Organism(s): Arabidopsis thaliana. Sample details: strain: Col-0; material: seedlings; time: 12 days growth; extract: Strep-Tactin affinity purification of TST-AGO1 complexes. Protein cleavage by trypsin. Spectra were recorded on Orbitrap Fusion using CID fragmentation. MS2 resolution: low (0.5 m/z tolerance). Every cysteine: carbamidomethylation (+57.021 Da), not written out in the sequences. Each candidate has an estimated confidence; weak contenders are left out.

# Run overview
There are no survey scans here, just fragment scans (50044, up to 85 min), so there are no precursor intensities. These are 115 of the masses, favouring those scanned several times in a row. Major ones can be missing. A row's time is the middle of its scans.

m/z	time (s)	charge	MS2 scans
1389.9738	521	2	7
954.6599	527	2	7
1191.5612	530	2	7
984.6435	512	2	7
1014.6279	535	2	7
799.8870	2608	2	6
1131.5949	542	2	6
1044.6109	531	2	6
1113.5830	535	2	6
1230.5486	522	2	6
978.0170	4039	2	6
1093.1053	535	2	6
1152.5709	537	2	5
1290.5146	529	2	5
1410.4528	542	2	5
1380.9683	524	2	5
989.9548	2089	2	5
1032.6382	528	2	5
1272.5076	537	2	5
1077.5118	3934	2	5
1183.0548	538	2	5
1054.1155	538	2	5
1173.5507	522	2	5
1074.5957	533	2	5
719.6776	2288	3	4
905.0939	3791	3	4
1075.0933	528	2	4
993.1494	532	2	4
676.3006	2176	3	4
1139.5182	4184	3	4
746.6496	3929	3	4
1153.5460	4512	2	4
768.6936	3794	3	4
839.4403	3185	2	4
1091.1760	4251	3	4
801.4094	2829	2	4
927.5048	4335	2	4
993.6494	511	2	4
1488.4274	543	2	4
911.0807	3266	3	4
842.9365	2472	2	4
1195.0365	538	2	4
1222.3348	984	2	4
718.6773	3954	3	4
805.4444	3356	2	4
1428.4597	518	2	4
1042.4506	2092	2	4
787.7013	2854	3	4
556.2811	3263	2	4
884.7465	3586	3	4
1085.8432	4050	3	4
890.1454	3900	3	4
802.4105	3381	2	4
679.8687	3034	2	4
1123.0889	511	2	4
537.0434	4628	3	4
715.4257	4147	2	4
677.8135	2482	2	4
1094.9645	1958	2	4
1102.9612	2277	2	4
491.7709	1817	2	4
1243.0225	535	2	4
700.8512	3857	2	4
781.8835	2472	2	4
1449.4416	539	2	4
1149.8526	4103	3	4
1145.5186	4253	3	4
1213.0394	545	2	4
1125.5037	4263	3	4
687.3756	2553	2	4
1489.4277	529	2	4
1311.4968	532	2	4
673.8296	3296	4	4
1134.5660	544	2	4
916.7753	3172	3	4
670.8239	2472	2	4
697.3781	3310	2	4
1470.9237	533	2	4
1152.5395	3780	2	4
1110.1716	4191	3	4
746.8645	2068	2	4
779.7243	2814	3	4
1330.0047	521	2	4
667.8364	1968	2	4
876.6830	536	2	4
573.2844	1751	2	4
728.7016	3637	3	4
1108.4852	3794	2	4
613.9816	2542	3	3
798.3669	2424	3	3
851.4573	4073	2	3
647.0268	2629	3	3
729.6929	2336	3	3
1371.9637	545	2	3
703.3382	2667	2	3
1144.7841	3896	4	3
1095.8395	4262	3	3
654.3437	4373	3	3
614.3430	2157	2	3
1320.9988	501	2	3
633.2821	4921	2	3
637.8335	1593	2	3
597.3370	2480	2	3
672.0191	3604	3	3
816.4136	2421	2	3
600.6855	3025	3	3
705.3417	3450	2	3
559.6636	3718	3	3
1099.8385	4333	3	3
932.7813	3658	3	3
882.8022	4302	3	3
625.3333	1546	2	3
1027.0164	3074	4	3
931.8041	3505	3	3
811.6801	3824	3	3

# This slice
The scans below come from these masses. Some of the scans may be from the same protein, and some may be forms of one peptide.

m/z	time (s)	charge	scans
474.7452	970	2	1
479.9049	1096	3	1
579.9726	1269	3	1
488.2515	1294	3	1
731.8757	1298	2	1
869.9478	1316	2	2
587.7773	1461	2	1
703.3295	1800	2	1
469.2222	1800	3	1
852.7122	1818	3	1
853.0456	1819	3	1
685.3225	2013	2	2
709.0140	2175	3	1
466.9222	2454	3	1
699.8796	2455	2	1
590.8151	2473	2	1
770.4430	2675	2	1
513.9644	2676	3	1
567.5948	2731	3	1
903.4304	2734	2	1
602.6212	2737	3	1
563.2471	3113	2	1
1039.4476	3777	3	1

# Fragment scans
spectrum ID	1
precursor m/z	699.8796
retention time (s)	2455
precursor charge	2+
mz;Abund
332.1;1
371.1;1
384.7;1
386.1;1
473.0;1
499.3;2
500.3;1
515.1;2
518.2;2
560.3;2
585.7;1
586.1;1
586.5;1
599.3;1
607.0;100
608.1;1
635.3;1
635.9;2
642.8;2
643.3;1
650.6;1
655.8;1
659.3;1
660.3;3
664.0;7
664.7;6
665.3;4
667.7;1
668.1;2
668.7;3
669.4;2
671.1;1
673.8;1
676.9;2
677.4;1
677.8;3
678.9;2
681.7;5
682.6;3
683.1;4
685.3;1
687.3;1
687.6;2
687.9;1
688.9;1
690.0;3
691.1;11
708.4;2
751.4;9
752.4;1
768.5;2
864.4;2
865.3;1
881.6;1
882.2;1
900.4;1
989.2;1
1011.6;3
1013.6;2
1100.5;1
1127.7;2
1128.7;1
Ion assignments:
m/z 607.0: y10++
m/z 691.1: precursor-H2O++
m/z 751.4: y6-NH3
m/z 1011.6: y8-NH3
m/z 1013.6: b9
m/z 752.4: y6-NH3 13C
Proposed peptides: {"ADALFIPRENPR": "firm"}
From: Nuclear pore complex protein NUP98A (NUP98A, Q8RY25)

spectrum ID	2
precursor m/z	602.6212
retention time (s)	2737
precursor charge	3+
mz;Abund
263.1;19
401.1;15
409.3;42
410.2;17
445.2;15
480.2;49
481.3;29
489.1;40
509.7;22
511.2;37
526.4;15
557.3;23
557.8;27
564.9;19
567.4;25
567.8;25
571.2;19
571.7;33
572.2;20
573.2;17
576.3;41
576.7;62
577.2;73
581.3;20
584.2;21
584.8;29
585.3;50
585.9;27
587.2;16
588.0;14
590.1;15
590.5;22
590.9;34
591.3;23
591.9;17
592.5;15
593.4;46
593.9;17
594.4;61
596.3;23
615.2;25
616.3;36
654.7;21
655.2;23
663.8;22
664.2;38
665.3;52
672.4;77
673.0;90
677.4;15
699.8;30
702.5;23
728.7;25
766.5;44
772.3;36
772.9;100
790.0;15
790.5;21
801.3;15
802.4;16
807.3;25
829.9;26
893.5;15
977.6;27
Ion assignments:
m/z 672.4: y13++
m/z 577.2: b5
m/z 665.3: y7
m/z 480.2: y4
m/z 409.3: y3
m/z 664.2: b6
m/z 772.3: y15++
m/z 590.9: b11-H2O++
m/z 699.8: b14++
m/z 829.9: y16++
m/z 807.3: b16-H2O++
m/z 728.7: y14++
m/z 615.2: y12++
m/z 572.2: y11++
m/z 571.2: b10++
m/z 263.1: b2
m/z 445.2: b4-H2O
Proposed peptides: {"FDSINSSKDFGGAAFSR": "firm"}
From: Calcium-binding EF hand family protein (ATEH1, Q9LM78)

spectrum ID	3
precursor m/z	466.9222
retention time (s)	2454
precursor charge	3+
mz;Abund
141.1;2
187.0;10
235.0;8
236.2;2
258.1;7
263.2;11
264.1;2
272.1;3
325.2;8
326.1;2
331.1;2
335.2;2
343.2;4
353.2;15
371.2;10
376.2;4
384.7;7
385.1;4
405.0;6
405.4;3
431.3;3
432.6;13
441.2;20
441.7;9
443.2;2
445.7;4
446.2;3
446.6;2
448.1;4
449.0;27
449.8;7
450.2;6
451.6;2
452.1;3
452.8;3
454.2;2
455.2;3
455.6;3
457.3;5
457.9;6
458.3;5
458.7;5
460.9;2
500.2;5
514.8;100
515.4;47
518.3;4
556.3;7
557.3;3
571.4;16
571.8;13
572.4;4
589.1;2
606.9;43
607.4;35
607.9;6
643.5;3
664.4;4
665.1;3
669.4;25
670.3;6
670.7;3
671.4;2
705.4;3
Ion assignments:
m/z 514.8: y8++
m/z 606.9: y10++
m/z 441.2: y7++
m/z 571.4: y9++
m/z 353.2: b4-H2O
m/z 187.0: b2
m/z 371.2: b4
m/z 258.1: b3
m/z 384.7: y6++
m/z 500.2: b5-H2O
m/z 664.4: y11++
m/z 518.3: b5
m/z 272.1: y2
Proposed peptides: {"ADALFIPRENPR": "firm"}
From: Nuclear pore complex protein NUP98A (NUP98A, Q8RY25)

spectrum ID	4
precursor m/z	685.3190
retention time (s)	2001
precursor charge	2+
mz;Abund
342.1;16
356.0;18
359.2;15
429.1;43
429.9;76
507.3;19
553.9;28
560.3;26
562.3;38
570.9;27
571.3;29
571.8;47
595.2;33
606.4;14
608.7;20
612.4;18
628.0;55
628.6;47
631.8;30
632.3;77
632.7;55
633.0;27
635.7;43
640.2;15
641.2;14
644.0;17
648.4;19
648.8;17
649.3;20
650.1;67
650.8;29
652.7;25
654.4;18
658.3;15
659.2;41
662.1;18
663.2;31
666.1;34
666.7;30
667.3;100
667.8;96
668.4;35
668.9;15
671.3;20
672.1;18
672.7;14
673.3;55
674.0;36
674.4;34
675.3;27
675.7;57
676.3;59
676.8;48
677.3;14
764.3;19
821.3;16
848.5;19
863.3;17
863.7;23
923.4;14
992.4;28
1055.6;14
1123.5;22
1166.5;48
Ion assignments:
m/z 676.3: precursor-H2O++
m/z 1166.5: b10
m/z 635.7: y11++
m/z 562.3: y5
m/z 992.4: y9
m/z 1123.5: y10
m/z 649.3: y6
m/z 507.3: b4
m/z 764.3: y7
m/z 863.3: y8
m/z 606.4: b5
m/z 923.4: b8
Proposed peptides: {"VFMEVDSDKDGK": "firm"}
From: Calcium-binding EF hand family protein (ATEH1, Q9LM78)

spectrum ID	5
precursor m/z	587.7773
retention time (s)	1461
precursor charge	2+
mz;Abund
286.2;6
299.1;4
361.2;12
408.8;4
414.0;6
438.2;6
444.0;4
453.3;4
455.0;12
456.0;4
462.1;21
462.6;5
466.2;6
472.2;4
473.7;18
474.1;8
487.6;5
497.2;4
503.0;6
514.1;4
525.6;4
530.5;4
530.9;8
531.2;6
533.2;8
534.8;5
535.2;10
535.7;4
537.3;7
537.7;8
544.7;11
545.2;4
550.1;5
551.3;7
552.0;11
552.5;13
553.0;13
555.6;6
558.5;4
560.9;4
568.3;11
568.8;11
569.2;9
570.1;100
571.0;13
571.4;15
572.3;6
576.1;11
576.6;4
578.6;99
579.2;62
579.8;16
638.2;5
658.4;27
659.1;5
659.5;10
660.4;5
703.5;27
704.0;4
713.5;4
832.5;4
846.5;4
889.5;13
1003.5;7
Ion assignments:
m/z 578.6: precursor-H2O++
m/z 703.5: y7
m/z 462.1: y4
m/z 889.5: y9
m/z 361.2: y3
m/z 455.0: b5-NH3
m/z 568.3: b6-NH3
m/z 533.2: y5
m/z 1003.5: y10
m/z 472.2: b5
m/z 456.0: b5-NH3 13C
Proposed peptides: {"NGNGELGATGER": "firm"}
From: Nuclear pore complex protein NUP98A (NUP98A, Q8RY25)

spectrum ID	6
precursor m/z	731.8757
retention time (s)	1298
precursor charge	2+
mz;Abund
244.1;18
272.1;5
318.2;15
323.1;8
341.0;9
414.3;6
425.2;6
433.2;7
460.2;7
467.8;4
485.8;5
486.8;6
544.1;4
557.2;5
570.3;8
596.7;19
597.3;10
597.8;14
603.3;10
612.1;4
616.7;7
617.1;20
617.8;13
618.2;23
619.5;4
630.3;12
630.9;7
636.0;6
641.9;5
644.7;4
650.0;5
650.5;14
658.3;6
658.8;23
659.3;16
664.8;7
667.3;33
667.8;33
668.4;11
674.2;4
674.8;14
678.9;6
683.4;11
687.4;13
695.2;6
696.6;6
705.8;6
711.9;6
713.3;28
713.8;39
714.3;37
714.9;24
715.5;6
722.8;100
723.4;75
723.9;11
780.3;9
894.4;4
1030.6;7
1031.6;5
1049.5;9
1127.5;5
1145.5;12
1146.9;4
Ion assignments:
m/z 722.8: precursor-H2O++
m/z 667.8: y12++
m/z 318.2: y3
m/z 1145.5: b10
m/z 683.4: y6 or b6
m/z 603.3: y11++
m/z 780.3: y7 or b7
m/z 1049.5: y10
m/z 570.3: y5
m/z 433.2: y4
m/z 1030.6: b9
m/z 414.3: b3
m/z 1127.5: b10-H2O
Proposed peptides: {"EQRPTAPLHDNGK": "firm"}
From: Nuclear pore complex protein NUP98A (NUP98A, Q8RY25)

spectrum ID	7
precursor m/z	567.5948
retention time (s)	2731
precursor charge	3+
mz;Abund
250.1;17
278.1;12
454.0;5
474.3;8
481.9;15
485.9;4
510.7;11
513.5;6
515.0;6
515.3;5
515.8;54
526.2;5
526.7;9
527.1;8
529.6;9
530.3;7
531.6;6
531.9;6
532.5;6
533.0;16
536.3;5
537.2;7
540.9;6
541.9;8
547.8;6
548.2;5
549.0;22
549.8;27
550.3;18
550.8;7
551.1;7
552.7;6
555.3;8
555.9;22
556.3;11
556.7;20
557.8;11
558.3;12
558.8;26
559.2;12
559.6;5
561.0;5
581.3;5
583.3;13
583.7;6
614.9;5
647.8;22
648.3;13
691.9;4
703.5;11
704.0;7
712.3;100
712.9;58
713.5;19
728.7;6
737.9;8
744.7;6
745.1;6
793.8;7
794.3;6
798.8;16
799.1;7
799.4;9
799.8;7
Ion assignments:
m/z 712.3: y10++
m/z 647.8: y9++
m/z 250.1: a2
m/z 583.3: y8++
m/z 278.1: b2
m/z 526.7: y7++
m/z 536.3: b4
m/z 581.3: y4
Proposed peptides: {"NYEELRWEDYQR": "firm"}
From: Nuclear pore complex protein NUP98A (NUP98A, Q8RY25)

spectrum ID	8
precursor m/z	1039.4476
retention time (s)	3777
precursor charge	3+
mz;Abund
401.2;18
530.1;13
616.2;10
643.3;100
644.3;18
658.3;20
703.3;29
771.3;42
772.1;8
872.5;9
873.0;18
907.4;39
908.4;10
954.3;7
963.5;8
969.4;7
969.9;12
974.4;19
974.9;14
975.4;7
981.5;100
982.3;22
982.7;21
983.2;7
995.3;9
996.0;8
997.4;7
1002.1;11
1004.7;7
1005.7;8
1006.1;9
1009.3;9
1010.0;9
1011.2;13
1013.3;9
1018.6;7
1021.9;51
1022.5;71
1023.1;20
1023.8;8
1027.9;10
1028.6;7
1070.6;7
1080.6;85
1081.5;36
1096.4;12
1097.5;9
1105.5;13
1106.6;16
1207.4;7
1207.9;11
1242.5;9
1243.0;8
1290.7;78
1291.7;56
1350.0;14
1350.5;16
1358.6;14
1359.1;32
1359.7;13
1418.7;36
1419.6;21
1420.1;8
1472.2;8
Ion assignments:
m/z 907.4: y8
m/z 1359.1: b25++
m/z 703.3: y6
m/z 401.2: y3
m/z 1106.6: y11
m/z 1105.5: b20++
m/z 1207.9: b22++
m/z 908.4: y8 13C
m/z 616.2: y5
m/z 1006.1: b17++
m/z 1018.6: y10-NH3
Proposed peptides: {"DNNFDSFSRFDSFNTSEAGAGFSSQPER": "tentative"}
From: Calcium-binding EF hand family protein (ATEH1, Q9LM78), if the peptide is right

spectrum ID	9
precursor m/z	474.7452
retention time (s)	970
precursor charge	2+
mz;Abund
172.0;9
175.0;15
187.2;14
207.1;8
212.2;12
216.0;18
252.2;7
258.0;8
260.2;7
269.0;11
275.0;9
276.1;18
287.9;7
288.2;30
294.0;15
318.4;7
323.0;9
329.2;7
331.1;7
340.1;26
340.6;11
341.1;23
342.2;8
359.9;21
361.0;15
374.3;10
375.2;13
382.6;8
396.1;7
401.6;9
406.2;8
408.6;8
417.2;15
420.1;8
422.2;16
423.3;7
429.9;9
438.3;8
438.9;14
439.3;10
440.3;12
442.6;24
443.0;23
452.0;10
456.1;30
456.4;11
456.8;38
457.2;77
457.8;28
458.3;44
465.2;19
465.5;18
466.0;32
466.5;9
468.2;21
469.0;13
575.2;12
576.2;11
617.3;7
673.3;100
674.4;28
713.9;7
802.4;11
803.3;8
Ion assignments:
m/z 673.3: y6
m/z 466.0: precursor-H2O++
m/z 288.2: b5++
m/z 276.1: b2
m/z 575.2: b5
m/z 802.4: b7
m/z 374.3: y3
m/z 275.0: y2
m/z 258.0: b2-H2O or y2-NH3
Proposed peptides: {"M[Oxidation]KPSDVQK": "tentative"}
From: Calcium-binding EF hand family protein (ATEH1, Q9LM78), if the peptide is right

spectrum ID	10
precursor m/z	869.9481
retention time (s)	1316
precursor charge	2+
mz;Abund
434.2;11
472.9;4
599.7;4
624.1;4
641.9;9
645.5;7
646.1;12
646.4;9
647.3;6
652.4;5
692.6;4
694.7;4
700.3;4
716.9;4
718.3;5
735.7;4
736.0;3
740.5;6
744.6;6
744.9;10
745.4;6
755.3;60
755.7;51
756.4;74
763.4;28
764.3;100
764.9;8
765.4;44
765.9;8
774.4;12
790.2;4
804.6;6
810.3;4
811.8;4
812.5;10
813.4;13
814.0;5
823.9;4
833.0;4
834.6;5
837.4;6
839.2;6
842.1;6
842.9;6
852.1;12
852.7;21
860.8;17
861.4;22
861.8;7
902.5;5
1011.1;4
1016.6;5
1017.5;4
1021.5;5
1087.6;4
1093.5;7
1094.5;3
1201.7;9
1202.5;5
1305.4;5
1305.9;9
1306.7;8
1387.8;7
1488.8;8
Ion assignments:
m/z 756.4: y7-H2O
m/z 861.4: precursor-H2O++
m/z 813.4: y15++
m/z 774.4: y7
m/z 434.2: y4
m/z 744.9: y14++
m/z 641.9: y12-H2O++
m/z 1201.7: y11
m/z 1305.9: b12
m/z 646.4: y6
m/z 1488.8: y14
m/z 1387.8: y13
m/z 1093.5: b10
m/z 837.4: b8
m/z 1016.6: y9
m/z 1202.5: y11 13C
m/z 902.5: y8
m/z 652.4: b6
m/z 1017.5: y9 13C
m/z 1087.6: y10
m/z 1094.5: b10 13C
Proposed peptides: {"IHTSVNANQKPN[Deamidated]GTTR": "firm"}
From: Nuclear pore complex protein NUP98A (NUP98A, Q8RY25)

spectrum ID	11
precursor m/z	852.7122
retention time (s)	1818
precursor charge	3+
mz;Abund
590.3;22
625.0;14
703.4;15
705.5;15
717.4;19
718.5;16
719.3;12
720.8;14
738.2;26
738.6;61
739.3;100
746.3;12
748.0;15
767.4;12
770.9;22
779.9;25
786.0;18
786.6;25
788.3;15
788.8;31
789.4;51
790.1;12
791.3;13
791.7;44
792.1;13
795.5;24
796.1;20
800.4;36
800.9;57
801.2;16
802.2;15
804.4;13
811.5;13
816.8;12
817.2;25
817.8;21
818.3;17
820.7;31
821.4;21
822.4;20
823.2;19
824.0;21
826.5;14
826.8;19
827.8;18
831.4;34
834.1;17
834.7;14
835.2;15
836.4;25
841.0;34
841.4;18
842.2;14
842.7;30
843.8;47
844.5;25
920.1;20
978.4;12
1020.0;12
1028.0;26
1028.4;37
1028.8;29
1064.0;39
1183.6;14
Ion assignments:
m/z 789.4: b8
m/z 1064.0: y21++
m/z 1028.4: y20++
m/z 590.3: y6
m/z 920.1: y18++
m/z 703.4: y7
m/z 792.1: y15++
Proposed peptides: {"SPDMATDAANHDRNGNGELGATGER": "tentative"}
From: Nuclear pore complex protein NUP98A (NUP98A, Q8RY25), if the peptide is right

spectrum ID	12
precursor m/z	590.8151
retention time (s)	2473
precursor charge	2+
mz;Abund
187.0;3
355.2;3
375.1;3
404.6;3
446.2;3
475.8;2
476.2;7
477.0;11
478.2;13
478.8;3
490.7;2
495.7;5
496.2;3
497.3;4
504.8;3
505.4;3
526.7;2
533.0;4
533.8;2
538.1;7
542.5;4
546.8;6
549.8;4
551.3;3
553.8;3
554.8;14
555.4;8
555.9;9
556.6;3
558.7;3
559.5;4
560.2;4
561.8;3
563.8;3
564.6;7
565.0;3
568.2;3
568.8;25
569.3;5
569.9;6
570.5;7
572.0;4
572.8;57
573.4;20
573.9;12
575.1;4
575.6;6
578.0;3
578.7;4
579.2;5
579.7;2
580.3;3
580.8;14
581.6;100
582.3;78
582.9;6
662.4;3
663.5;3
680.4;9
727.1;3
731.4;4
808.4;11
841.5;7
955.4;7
Ion assignments:
m/z 581.6: precursor-H2O++
m/z 808.4: y7
m/z 680.4: y6
m/z 355.2: b4-H2O
m/z 375.1: y3
m/z 446.2: y4
m/z 662.4: y6-H2O
Proposed peptides: {"ATSIQSFAVEK": "firm"}
From: hypothetical protein (AT9943_LOCUS19033, A0A7G2F853)

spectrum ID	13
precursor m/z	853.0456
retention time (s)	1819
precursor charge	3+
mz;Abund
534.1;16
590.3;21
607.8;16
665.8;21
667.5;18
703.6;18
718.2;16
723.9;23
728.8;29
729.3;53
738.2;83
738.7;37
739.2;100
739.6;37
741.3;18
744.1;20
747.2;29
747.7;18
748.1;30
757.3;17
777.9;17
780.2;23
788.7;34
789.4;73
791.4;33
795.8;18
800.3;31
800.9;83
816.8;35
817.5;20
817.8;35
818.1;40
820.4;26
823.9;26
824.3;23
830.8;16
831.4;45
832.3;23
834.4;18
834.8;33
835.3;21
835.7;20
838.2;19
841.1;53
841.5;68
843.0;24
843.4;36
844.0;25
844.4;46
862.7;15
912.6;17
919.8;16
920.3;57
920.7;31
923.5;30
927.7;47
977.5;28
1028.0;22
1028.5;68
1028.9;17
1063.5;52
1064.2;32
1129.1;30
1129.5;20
Ion assignments:
m/z 789.4: b8
m/z 1028.5: y20++
m/z 920.3: y18++
m/z 1063.5: y21++
m/z 927.7: b18++
m/z 834.8: b16++
m/z 1129.1: y22++
m/z 977.5: y19++
m/z 665.8: y13++
m/z 590.3: y6
m/z 718.2: b7
Proposed peptides: {"SPDMATDAANHDRNGNGELGATGER picked at isotope +1": "firm"}
From: Nuclear pore complex protein NUP98A (NUP98A, Q8RY25)

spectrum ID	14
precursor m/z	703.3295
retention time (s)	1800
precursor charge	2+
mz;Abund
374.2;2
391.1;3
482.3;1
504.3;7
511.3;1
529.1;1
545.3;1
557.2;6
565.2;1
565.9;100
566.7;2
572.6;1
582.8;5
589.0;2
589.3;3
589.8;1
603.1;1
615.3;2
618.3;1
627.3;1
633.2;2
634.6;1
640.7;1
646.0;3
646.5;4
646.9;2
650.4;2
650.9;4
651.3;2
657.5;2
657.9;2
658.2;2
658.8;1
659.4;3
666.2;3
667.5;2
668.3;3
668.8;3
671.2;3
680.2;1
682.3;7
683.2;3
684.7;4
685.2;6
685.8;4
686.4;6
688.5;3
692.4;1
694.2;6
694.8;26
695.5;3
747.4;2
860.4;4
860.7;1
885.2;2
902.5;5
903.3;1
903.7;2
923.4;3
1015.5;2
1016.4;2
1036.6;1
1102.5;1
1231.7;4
Ion assignments:
m/z 565.9: y9++
m/z 504.3: y4
m/z 902.5: b7
m/z 1231.7: b10
m/z 860.4: y7
m/z 391.1: y3
m/z 659.4: b5
m/z 1015.5: b8
m/z 747.4: y6
m/z 1016.4: b8 13C
Proposed peptides: {"CDNRLNEISER": "firm"}
From: Calcium-binding EF hand family protein (ATEH1, Q9LM78)

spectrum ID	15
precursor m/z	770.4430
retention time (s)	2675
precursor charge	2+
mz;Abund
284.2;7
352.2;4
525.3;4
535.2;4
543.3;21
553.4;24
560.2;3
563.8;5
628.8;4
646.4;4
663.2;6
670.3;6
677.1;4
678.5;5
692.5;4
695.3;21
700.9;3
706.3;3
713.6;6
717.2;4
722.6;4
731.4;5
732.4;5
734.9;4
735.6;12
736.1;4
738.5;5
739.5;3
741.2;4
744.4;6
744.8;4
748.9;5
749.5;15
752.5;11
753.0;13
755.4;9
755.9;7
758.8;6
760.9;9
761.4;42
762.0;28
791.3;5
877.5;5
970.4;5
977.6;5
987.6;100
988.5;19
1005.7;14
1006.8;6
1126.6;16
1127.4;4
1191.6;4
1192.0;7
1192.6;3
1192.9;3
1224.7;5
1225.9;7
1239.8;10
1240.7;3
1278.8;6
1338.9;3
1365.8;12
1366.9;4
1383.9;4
Ion assignments:
m/z 987.6: y8
m/z 761.4: precursor-H2O++
m/z 553.4: b5
m/z 988.5: y8 13C
m/z 1126.6: y9-NH3
m/z 749.5: b7
m/z 1005.7: b9
m/z 1365.8: b12
m/z 284.2: b3
m/z 1006.8: b9 13C
m/z 1278.8: b11
m/z 663.2: y5
m/z 731.4: b7-H2O
m/z 970.4: y8-NH3
m/z 977.6: a9
m/z 678.5: y11++
m/z 791.3: y6
m/z 877.5: b8
m/z 525.3: a5
m/z 1191.6: b10
m/z 1366.9: b12 13C
m/z 535.2: y4
Proposed peptides: {"ALVIRPVQQWSSR": "firm"}
From: Nuclear pore complex protein NUP98A (NUP98A, Q8RY25)

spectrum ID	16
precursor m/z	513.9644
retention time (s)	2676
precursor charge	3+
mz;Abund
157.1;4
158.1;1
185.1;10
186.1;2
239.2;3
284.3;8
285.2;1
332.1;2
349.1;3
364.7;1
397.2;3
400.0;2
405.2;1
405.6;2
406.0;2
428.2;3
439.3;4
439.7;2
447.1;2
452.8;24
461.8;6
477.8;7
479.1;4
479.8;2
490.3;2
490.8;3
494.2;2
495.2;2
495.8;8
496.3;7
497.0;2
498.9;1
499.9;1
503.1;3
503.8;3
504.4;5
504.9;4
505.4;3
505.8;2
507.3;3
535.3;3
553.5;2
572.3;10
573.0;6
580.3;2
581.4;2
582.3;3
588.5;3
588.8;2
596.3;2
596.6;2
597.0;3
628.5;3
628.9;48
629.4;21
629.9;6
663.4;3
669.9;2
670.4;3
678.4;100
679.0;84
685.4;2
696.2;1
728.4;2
The same neutral mass as scan 15, in a different charge state and at about the same time. Shared peaks include that scan's b3, y4, y5 and y11++.
Ion assignments:
m/z 678.4: y11++
m/z 628.9: y10++
m/z 452.8: y11+++
m/z 572.3: y9++
m/z 185.1: b2
m/z 284.3: b3
m/z 439.3: b8++
m/z 663.4: y5
m/z 349.1: y3
m/z 535.3: y4
m/z 397.2: b4
Proposed peptides: {"ALVIRPVQQWSSR": "firm"}
From: Nuclear pore complex protein NUP98A (NUP98A, Q8RY25)

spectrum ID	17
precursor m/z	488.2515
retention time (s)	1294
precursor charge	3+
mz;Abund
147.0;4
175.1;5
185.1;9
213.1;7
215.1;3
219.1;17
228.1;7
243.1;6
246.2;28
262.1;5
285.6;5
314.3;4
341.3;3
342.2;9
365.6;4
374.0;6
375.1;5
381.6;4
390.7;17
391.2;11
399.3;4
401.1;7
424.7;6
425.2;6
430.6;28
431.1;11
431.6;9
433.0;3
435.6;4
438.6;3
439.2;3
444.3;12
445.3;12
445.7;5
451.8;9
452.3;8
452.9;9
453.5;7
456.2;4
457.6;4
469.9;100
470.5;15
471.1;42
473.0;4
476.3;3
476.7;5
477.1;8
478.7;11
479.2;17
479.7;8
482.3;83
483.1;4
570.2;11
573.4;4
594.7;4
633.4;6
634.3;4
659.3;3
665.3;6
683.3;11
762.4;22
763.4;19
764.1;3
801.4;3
Ion assignments:
m/z 482.3: precursor-H2O+++
m/z 762.4: b7-H2O or y7-H2O
m/z 390.7: y7++ or b7++
m/z 445.3: y12+++
m/z 683.3: y6 or b6
m/z 570.2: y5
m/z 342.2: y6++ or b6++
m/z 476.7: y9++
m/z 573.4: b10++
m/z 147.0: y1
m/z 433.0: y4
Proposed peptides: {"EQRPTAPLHDNGK": "good"}
From: Nuclear pore complex protein NUP98A (NUP98A, Q8RY25)

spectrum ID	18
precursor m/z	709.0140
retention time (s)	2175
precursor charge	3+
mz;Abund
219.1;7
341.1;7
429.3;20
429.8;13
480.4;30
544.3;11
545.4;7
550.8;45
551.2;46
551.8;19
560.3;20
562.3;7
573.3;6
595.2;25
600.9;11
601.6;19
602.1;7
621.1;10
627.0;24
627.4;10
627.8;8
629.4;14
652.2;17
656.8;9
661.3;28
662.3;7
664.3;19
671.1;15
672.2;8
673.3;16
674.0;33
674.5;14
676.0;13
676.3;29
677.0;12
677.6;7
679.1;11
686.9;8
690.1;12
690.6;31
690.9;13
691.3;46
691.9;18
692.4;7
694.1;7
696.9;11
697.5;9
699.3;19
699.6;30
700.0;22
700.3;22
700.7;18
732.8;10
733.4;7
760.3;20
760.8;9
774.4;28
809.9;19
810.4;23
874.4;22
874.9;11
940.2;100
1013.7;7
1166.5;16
Ion assignments:
m/z 940.2: y17++
m/z 480.4: y9++
m/z 676.3: b12++ or y18+++
m/z 661.3: y6
m/z 774.4: y7
m/z 810.4: y15++
m/z 874.4: y16++
m/z 560.3: y5
m/z 760.3: y14++
m/z 1166.5: b10
m/z 732.8: b13++
m/z 662.3: y6 13C
m/z 219.1: a2
m/z 1013.7: y18++
Proposed peptides: {"VFMEVDSDKDGKITGEQAR": "firm"}
From: Calcium-binding EF hand family protein (ATEH1, Q9LM78)

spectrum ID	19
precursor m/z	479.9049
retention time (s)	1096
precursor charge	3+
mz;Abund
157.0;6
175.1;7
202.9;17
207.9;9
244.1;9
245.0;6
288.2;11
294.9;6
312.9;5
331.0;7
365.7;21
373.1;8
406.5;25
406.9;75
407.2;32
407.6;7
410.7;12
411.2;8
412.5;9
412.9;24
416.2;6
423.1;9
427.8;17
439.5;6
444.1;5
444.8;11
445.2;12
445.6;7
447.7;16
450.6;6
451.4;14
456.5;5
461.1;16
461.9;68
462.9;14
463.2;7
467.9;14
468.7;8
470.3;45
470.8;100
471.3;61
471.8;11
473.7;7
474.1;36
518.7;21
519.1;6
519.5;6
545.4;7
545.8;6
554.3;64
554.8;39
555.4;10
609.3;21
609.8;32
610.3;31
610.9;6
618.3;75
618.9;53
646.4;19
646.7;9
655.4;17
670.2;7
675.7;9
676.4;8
Ion assignments:
m/z 618.3: y10++ or b6
m/z 554.3: y9++
m/z 474.1: precursor-H2O+++
m/z 407.2: y3
m/z 518.7: y8++
m/z 646.4: b11++
m/z 202.9: b2
m/z 410.7: y6++
m/z 675.7: y11++
m/z 175.1: a2
m/z 331.0: b3
Proposed peptides: {"SDQASEKERPYK": "firm"}
From: Nuclear pore complex protein NUP98A (NUP98A, Q8RY25)

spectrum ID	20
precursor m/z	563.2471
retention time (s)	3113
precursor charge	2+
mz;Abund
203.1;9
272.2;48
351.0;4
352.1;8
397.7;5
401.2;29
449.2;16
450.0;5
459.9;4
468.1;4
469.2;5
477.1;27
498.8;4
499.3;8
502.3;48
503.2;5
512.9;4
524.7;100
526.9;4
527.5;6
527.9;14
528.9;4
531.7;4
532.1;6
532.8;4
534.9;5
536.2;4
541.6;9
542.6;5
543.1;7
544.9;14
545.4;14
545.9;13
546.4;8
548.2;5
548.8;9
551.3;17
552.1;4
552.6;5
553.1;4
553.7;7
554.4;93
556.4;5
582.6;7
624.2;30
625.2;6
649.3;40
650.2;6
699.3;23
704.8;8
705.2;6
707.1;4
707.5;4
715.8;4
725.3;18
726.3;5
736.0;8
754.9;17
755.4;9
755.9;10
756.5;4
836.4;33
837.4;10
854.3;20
Ion assignments:
m/z 554.4: precursor-H2O++
m/z 272.2: y2
m/z 502.3: y4
m/z 649.3: y5
m/z 624.2: b5
m/z 401.2: y3
m/z 477.1: b4
m/z 854.3: b7
m/z 725.3: b6
m/z 449.2: a4
m/z 650.2: y5 13C
m/z 625.2: b5 13C
m/z 726.3: b6 13C
m/z 503.2: y4 13C
Proposed peptides: {"[Gln->pyro-Glu]-QSDYFTEPR": "firm"}
From: Nuclear pore complex protein NUP98A (NUP98A, Q8RY25)

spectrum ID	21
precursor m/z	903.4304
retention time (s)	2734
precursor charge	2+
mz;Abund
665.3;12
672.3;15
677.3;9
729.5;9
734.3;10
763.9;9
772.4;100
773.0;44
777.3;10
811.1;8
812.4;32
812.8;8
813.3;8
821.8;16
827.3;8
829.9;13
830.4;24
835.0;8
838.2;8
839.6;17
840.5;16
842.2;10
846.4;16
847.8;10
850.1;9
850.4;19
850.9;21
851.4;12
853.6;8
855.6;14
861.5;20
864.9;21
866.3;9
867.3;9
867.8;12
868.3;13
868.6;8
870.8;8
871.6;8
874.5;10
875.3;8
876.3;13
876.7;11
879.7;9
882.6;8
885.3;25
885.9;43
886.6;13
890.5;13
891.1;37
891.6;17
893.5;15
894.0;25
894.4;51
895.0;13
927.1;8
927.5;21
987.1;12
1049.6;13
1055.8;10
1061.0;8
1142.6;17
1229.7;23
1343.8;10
Ion assignments:
m/z 772.4: y15++
m/z 894.4: precursor-H2O++
m/z 812.4: y8
m/z 1229.7: y12
m/z 927.5: y9
m/z 861.5: b8-H2O
m/z 1142.6: y11
m/z 665.3: y7
m/z 734.3: b7-NH3
m/z 1343.8: y13
m/z 879.7: b8
Proposed peptides: {"FDSINSSKDFGGAAFSR": "firm"}
From: Calcium-binding EF hand family protein (ATEH1, Q9LM78)

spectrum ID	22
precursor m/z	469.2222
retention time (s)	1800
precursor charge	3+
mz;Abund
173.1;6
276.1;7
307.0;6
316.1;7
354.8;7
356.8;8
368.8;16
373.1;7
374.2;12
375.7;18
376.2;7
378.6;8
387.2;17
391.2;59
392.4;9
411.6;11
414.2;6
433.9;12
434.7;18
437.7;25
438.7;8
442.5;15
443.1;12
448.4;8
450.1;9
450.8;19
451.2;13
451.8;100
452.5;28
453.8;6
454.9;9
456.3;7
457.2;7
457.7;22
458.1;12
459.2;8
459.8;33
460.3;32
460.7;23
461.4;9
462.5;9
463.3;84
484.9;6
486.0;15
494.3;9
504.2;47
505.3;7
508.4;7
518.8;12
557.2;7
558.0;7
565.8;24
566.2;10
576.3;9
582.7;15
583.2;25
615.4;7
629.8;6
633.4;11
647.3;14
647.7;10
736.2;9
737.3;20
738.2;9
The same neutral mass as scan 14, at another charge and at about the same time. Recurring here: that scan's y3, y4 and y9++.
Ion assignments:
m/z 451.8: b7++
m/z 463.3: precursor-H2O+++
m/z 391.2: y3
m/z 504.2: y4
m/z 565.8: y9++
m/z 387.2: b6++
m/z 374.2: y6++ or y3-NH3
m/z 633.4: y5
m/z 392.4: y3 13C
m/z 505.3: y4 13C
m/z 276.1: b2
m/z 508.4: b8++
Proposed peptides: {"CDNRLNEISER": "firm"}
From: Calcium-binding EF hand family protein (ATEH1, Q9LM78)

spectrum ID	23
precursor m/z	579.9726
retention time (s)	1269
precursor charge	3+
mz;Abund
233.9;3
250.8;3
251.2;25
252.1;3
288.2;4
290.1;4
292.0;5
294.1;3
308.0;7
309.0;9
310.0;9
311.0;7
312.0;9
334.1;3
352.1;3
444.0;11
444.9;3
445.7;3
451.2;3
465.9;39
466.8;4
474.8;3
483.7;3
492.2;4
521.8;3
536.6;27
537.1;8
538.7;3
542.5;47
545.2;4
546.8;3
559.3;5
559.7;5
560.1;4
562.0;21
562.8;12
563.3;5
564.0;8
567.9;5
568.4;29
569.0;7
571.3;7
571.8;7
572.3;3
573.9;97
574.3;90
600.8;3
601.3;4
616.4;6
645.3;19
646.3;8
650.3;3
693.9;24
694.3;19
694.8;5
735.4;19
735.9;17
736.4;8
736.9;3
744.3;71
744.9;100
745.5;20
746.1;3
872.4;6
Ion assignments:
m/z 744.9: y14++
m/z 573.9: precursor-H2O+++
m/z 542.5: y15+++
m/z 251.2: b2
m/z 693.9: y13++
m/z 645.3: y6
m/z 735.4: y14-H2O++
m/z 646.3: y6 13C
m/z 600.8: y11++
m/z 352.1: b3
Proposed peptides: {"IHTSVNANQKPNGTTR": "good"}
From: Nuclear pore complex protein NUP98A (NUP98A, Q8RY25)

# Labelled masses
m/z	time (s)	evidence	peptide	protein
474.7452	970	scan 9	M[Oxidation]KPSDVQK (uncertain)	ATEH1, if the peptide is right
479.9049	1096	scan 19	SDQASEKERPYK	NUP98A
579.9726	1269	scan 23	IHTSVNANQKPNGTTR	NUP98A
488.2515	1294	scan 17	EQRPTAPLHDNGK	NUP98A
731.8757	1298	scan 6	EQRPTAPLHDNGK	NUP98A
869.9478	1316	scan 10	IHTSVNANQKPN[Deamidated]GTTR	NUP98A
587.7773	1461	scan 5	NGNGELGATGER	NUP98A
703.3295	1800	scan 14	CDNRLNEISER	ATEH1
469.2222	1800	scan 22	CDNRLNEISER	ATEH1
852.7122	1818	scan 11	SPDMATDAANHDRNGNGELGATGER (only a guess)	NUP98A, if the peptide is right
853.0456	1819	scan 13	SPDMATDAANHDRNGNGELGATGER picked at isotope +1	NUP98A
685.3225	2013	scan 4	VFMEVDSDKDGK	ATEH1
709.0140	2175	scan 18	VFMEVDSDKDGKITGEQAR	ATEH1
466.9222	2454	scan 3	ADALFIPRENPR	NUP98A
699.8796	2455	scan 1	ADALFIPRENPR	NUP98A
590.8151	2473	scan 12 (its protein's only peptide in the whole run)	ATSIQSFAVEK	hypothetical protein (A0A7G2F853) (rests on one peptide)
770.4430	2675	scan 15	ALVIRPVQQWSSR	NUP98A
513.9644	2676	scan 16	ALVIRPVQQWSSR	NUP98A
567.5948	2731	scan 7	NYEELRWEDYQR	NUP98A
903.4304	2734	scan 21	FDSINSSKDFGGAAFSR	ATEH1
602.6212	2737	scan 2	FDSINSSKDFGGAAFSR	ATEH1
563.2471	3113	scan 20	[Gln->pyro-Glu]-QSDYFTEPR	NUP98A
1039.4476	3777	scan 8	DNNFDSFSRFDSFNTSEAGAGFSSQPER (uncertain)	ATEH1, if the peptide is right

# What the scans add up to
- Scans 1, 3, 5, 6, 7, 10, 13, 15, 16, 17, 19, 20 and 23: 9 peptides of Nuclear pore complex protein NUP98A (NUP98A, Q8RY25). These scans cover residues 382-393, 759-783, 791-856 and 885-893 of its 1041 residues. Scan 11 may belong here too.
- Scans 2, 4, 14, 18, 21 and 22: 4 peptides of Calcium-binding EF hand family protein (ATEH1, Q9LM78). These scans cover residues 366-384, 572-582 and 920-936 of its 1019 residues. Scans 8 and 9 may belong here too.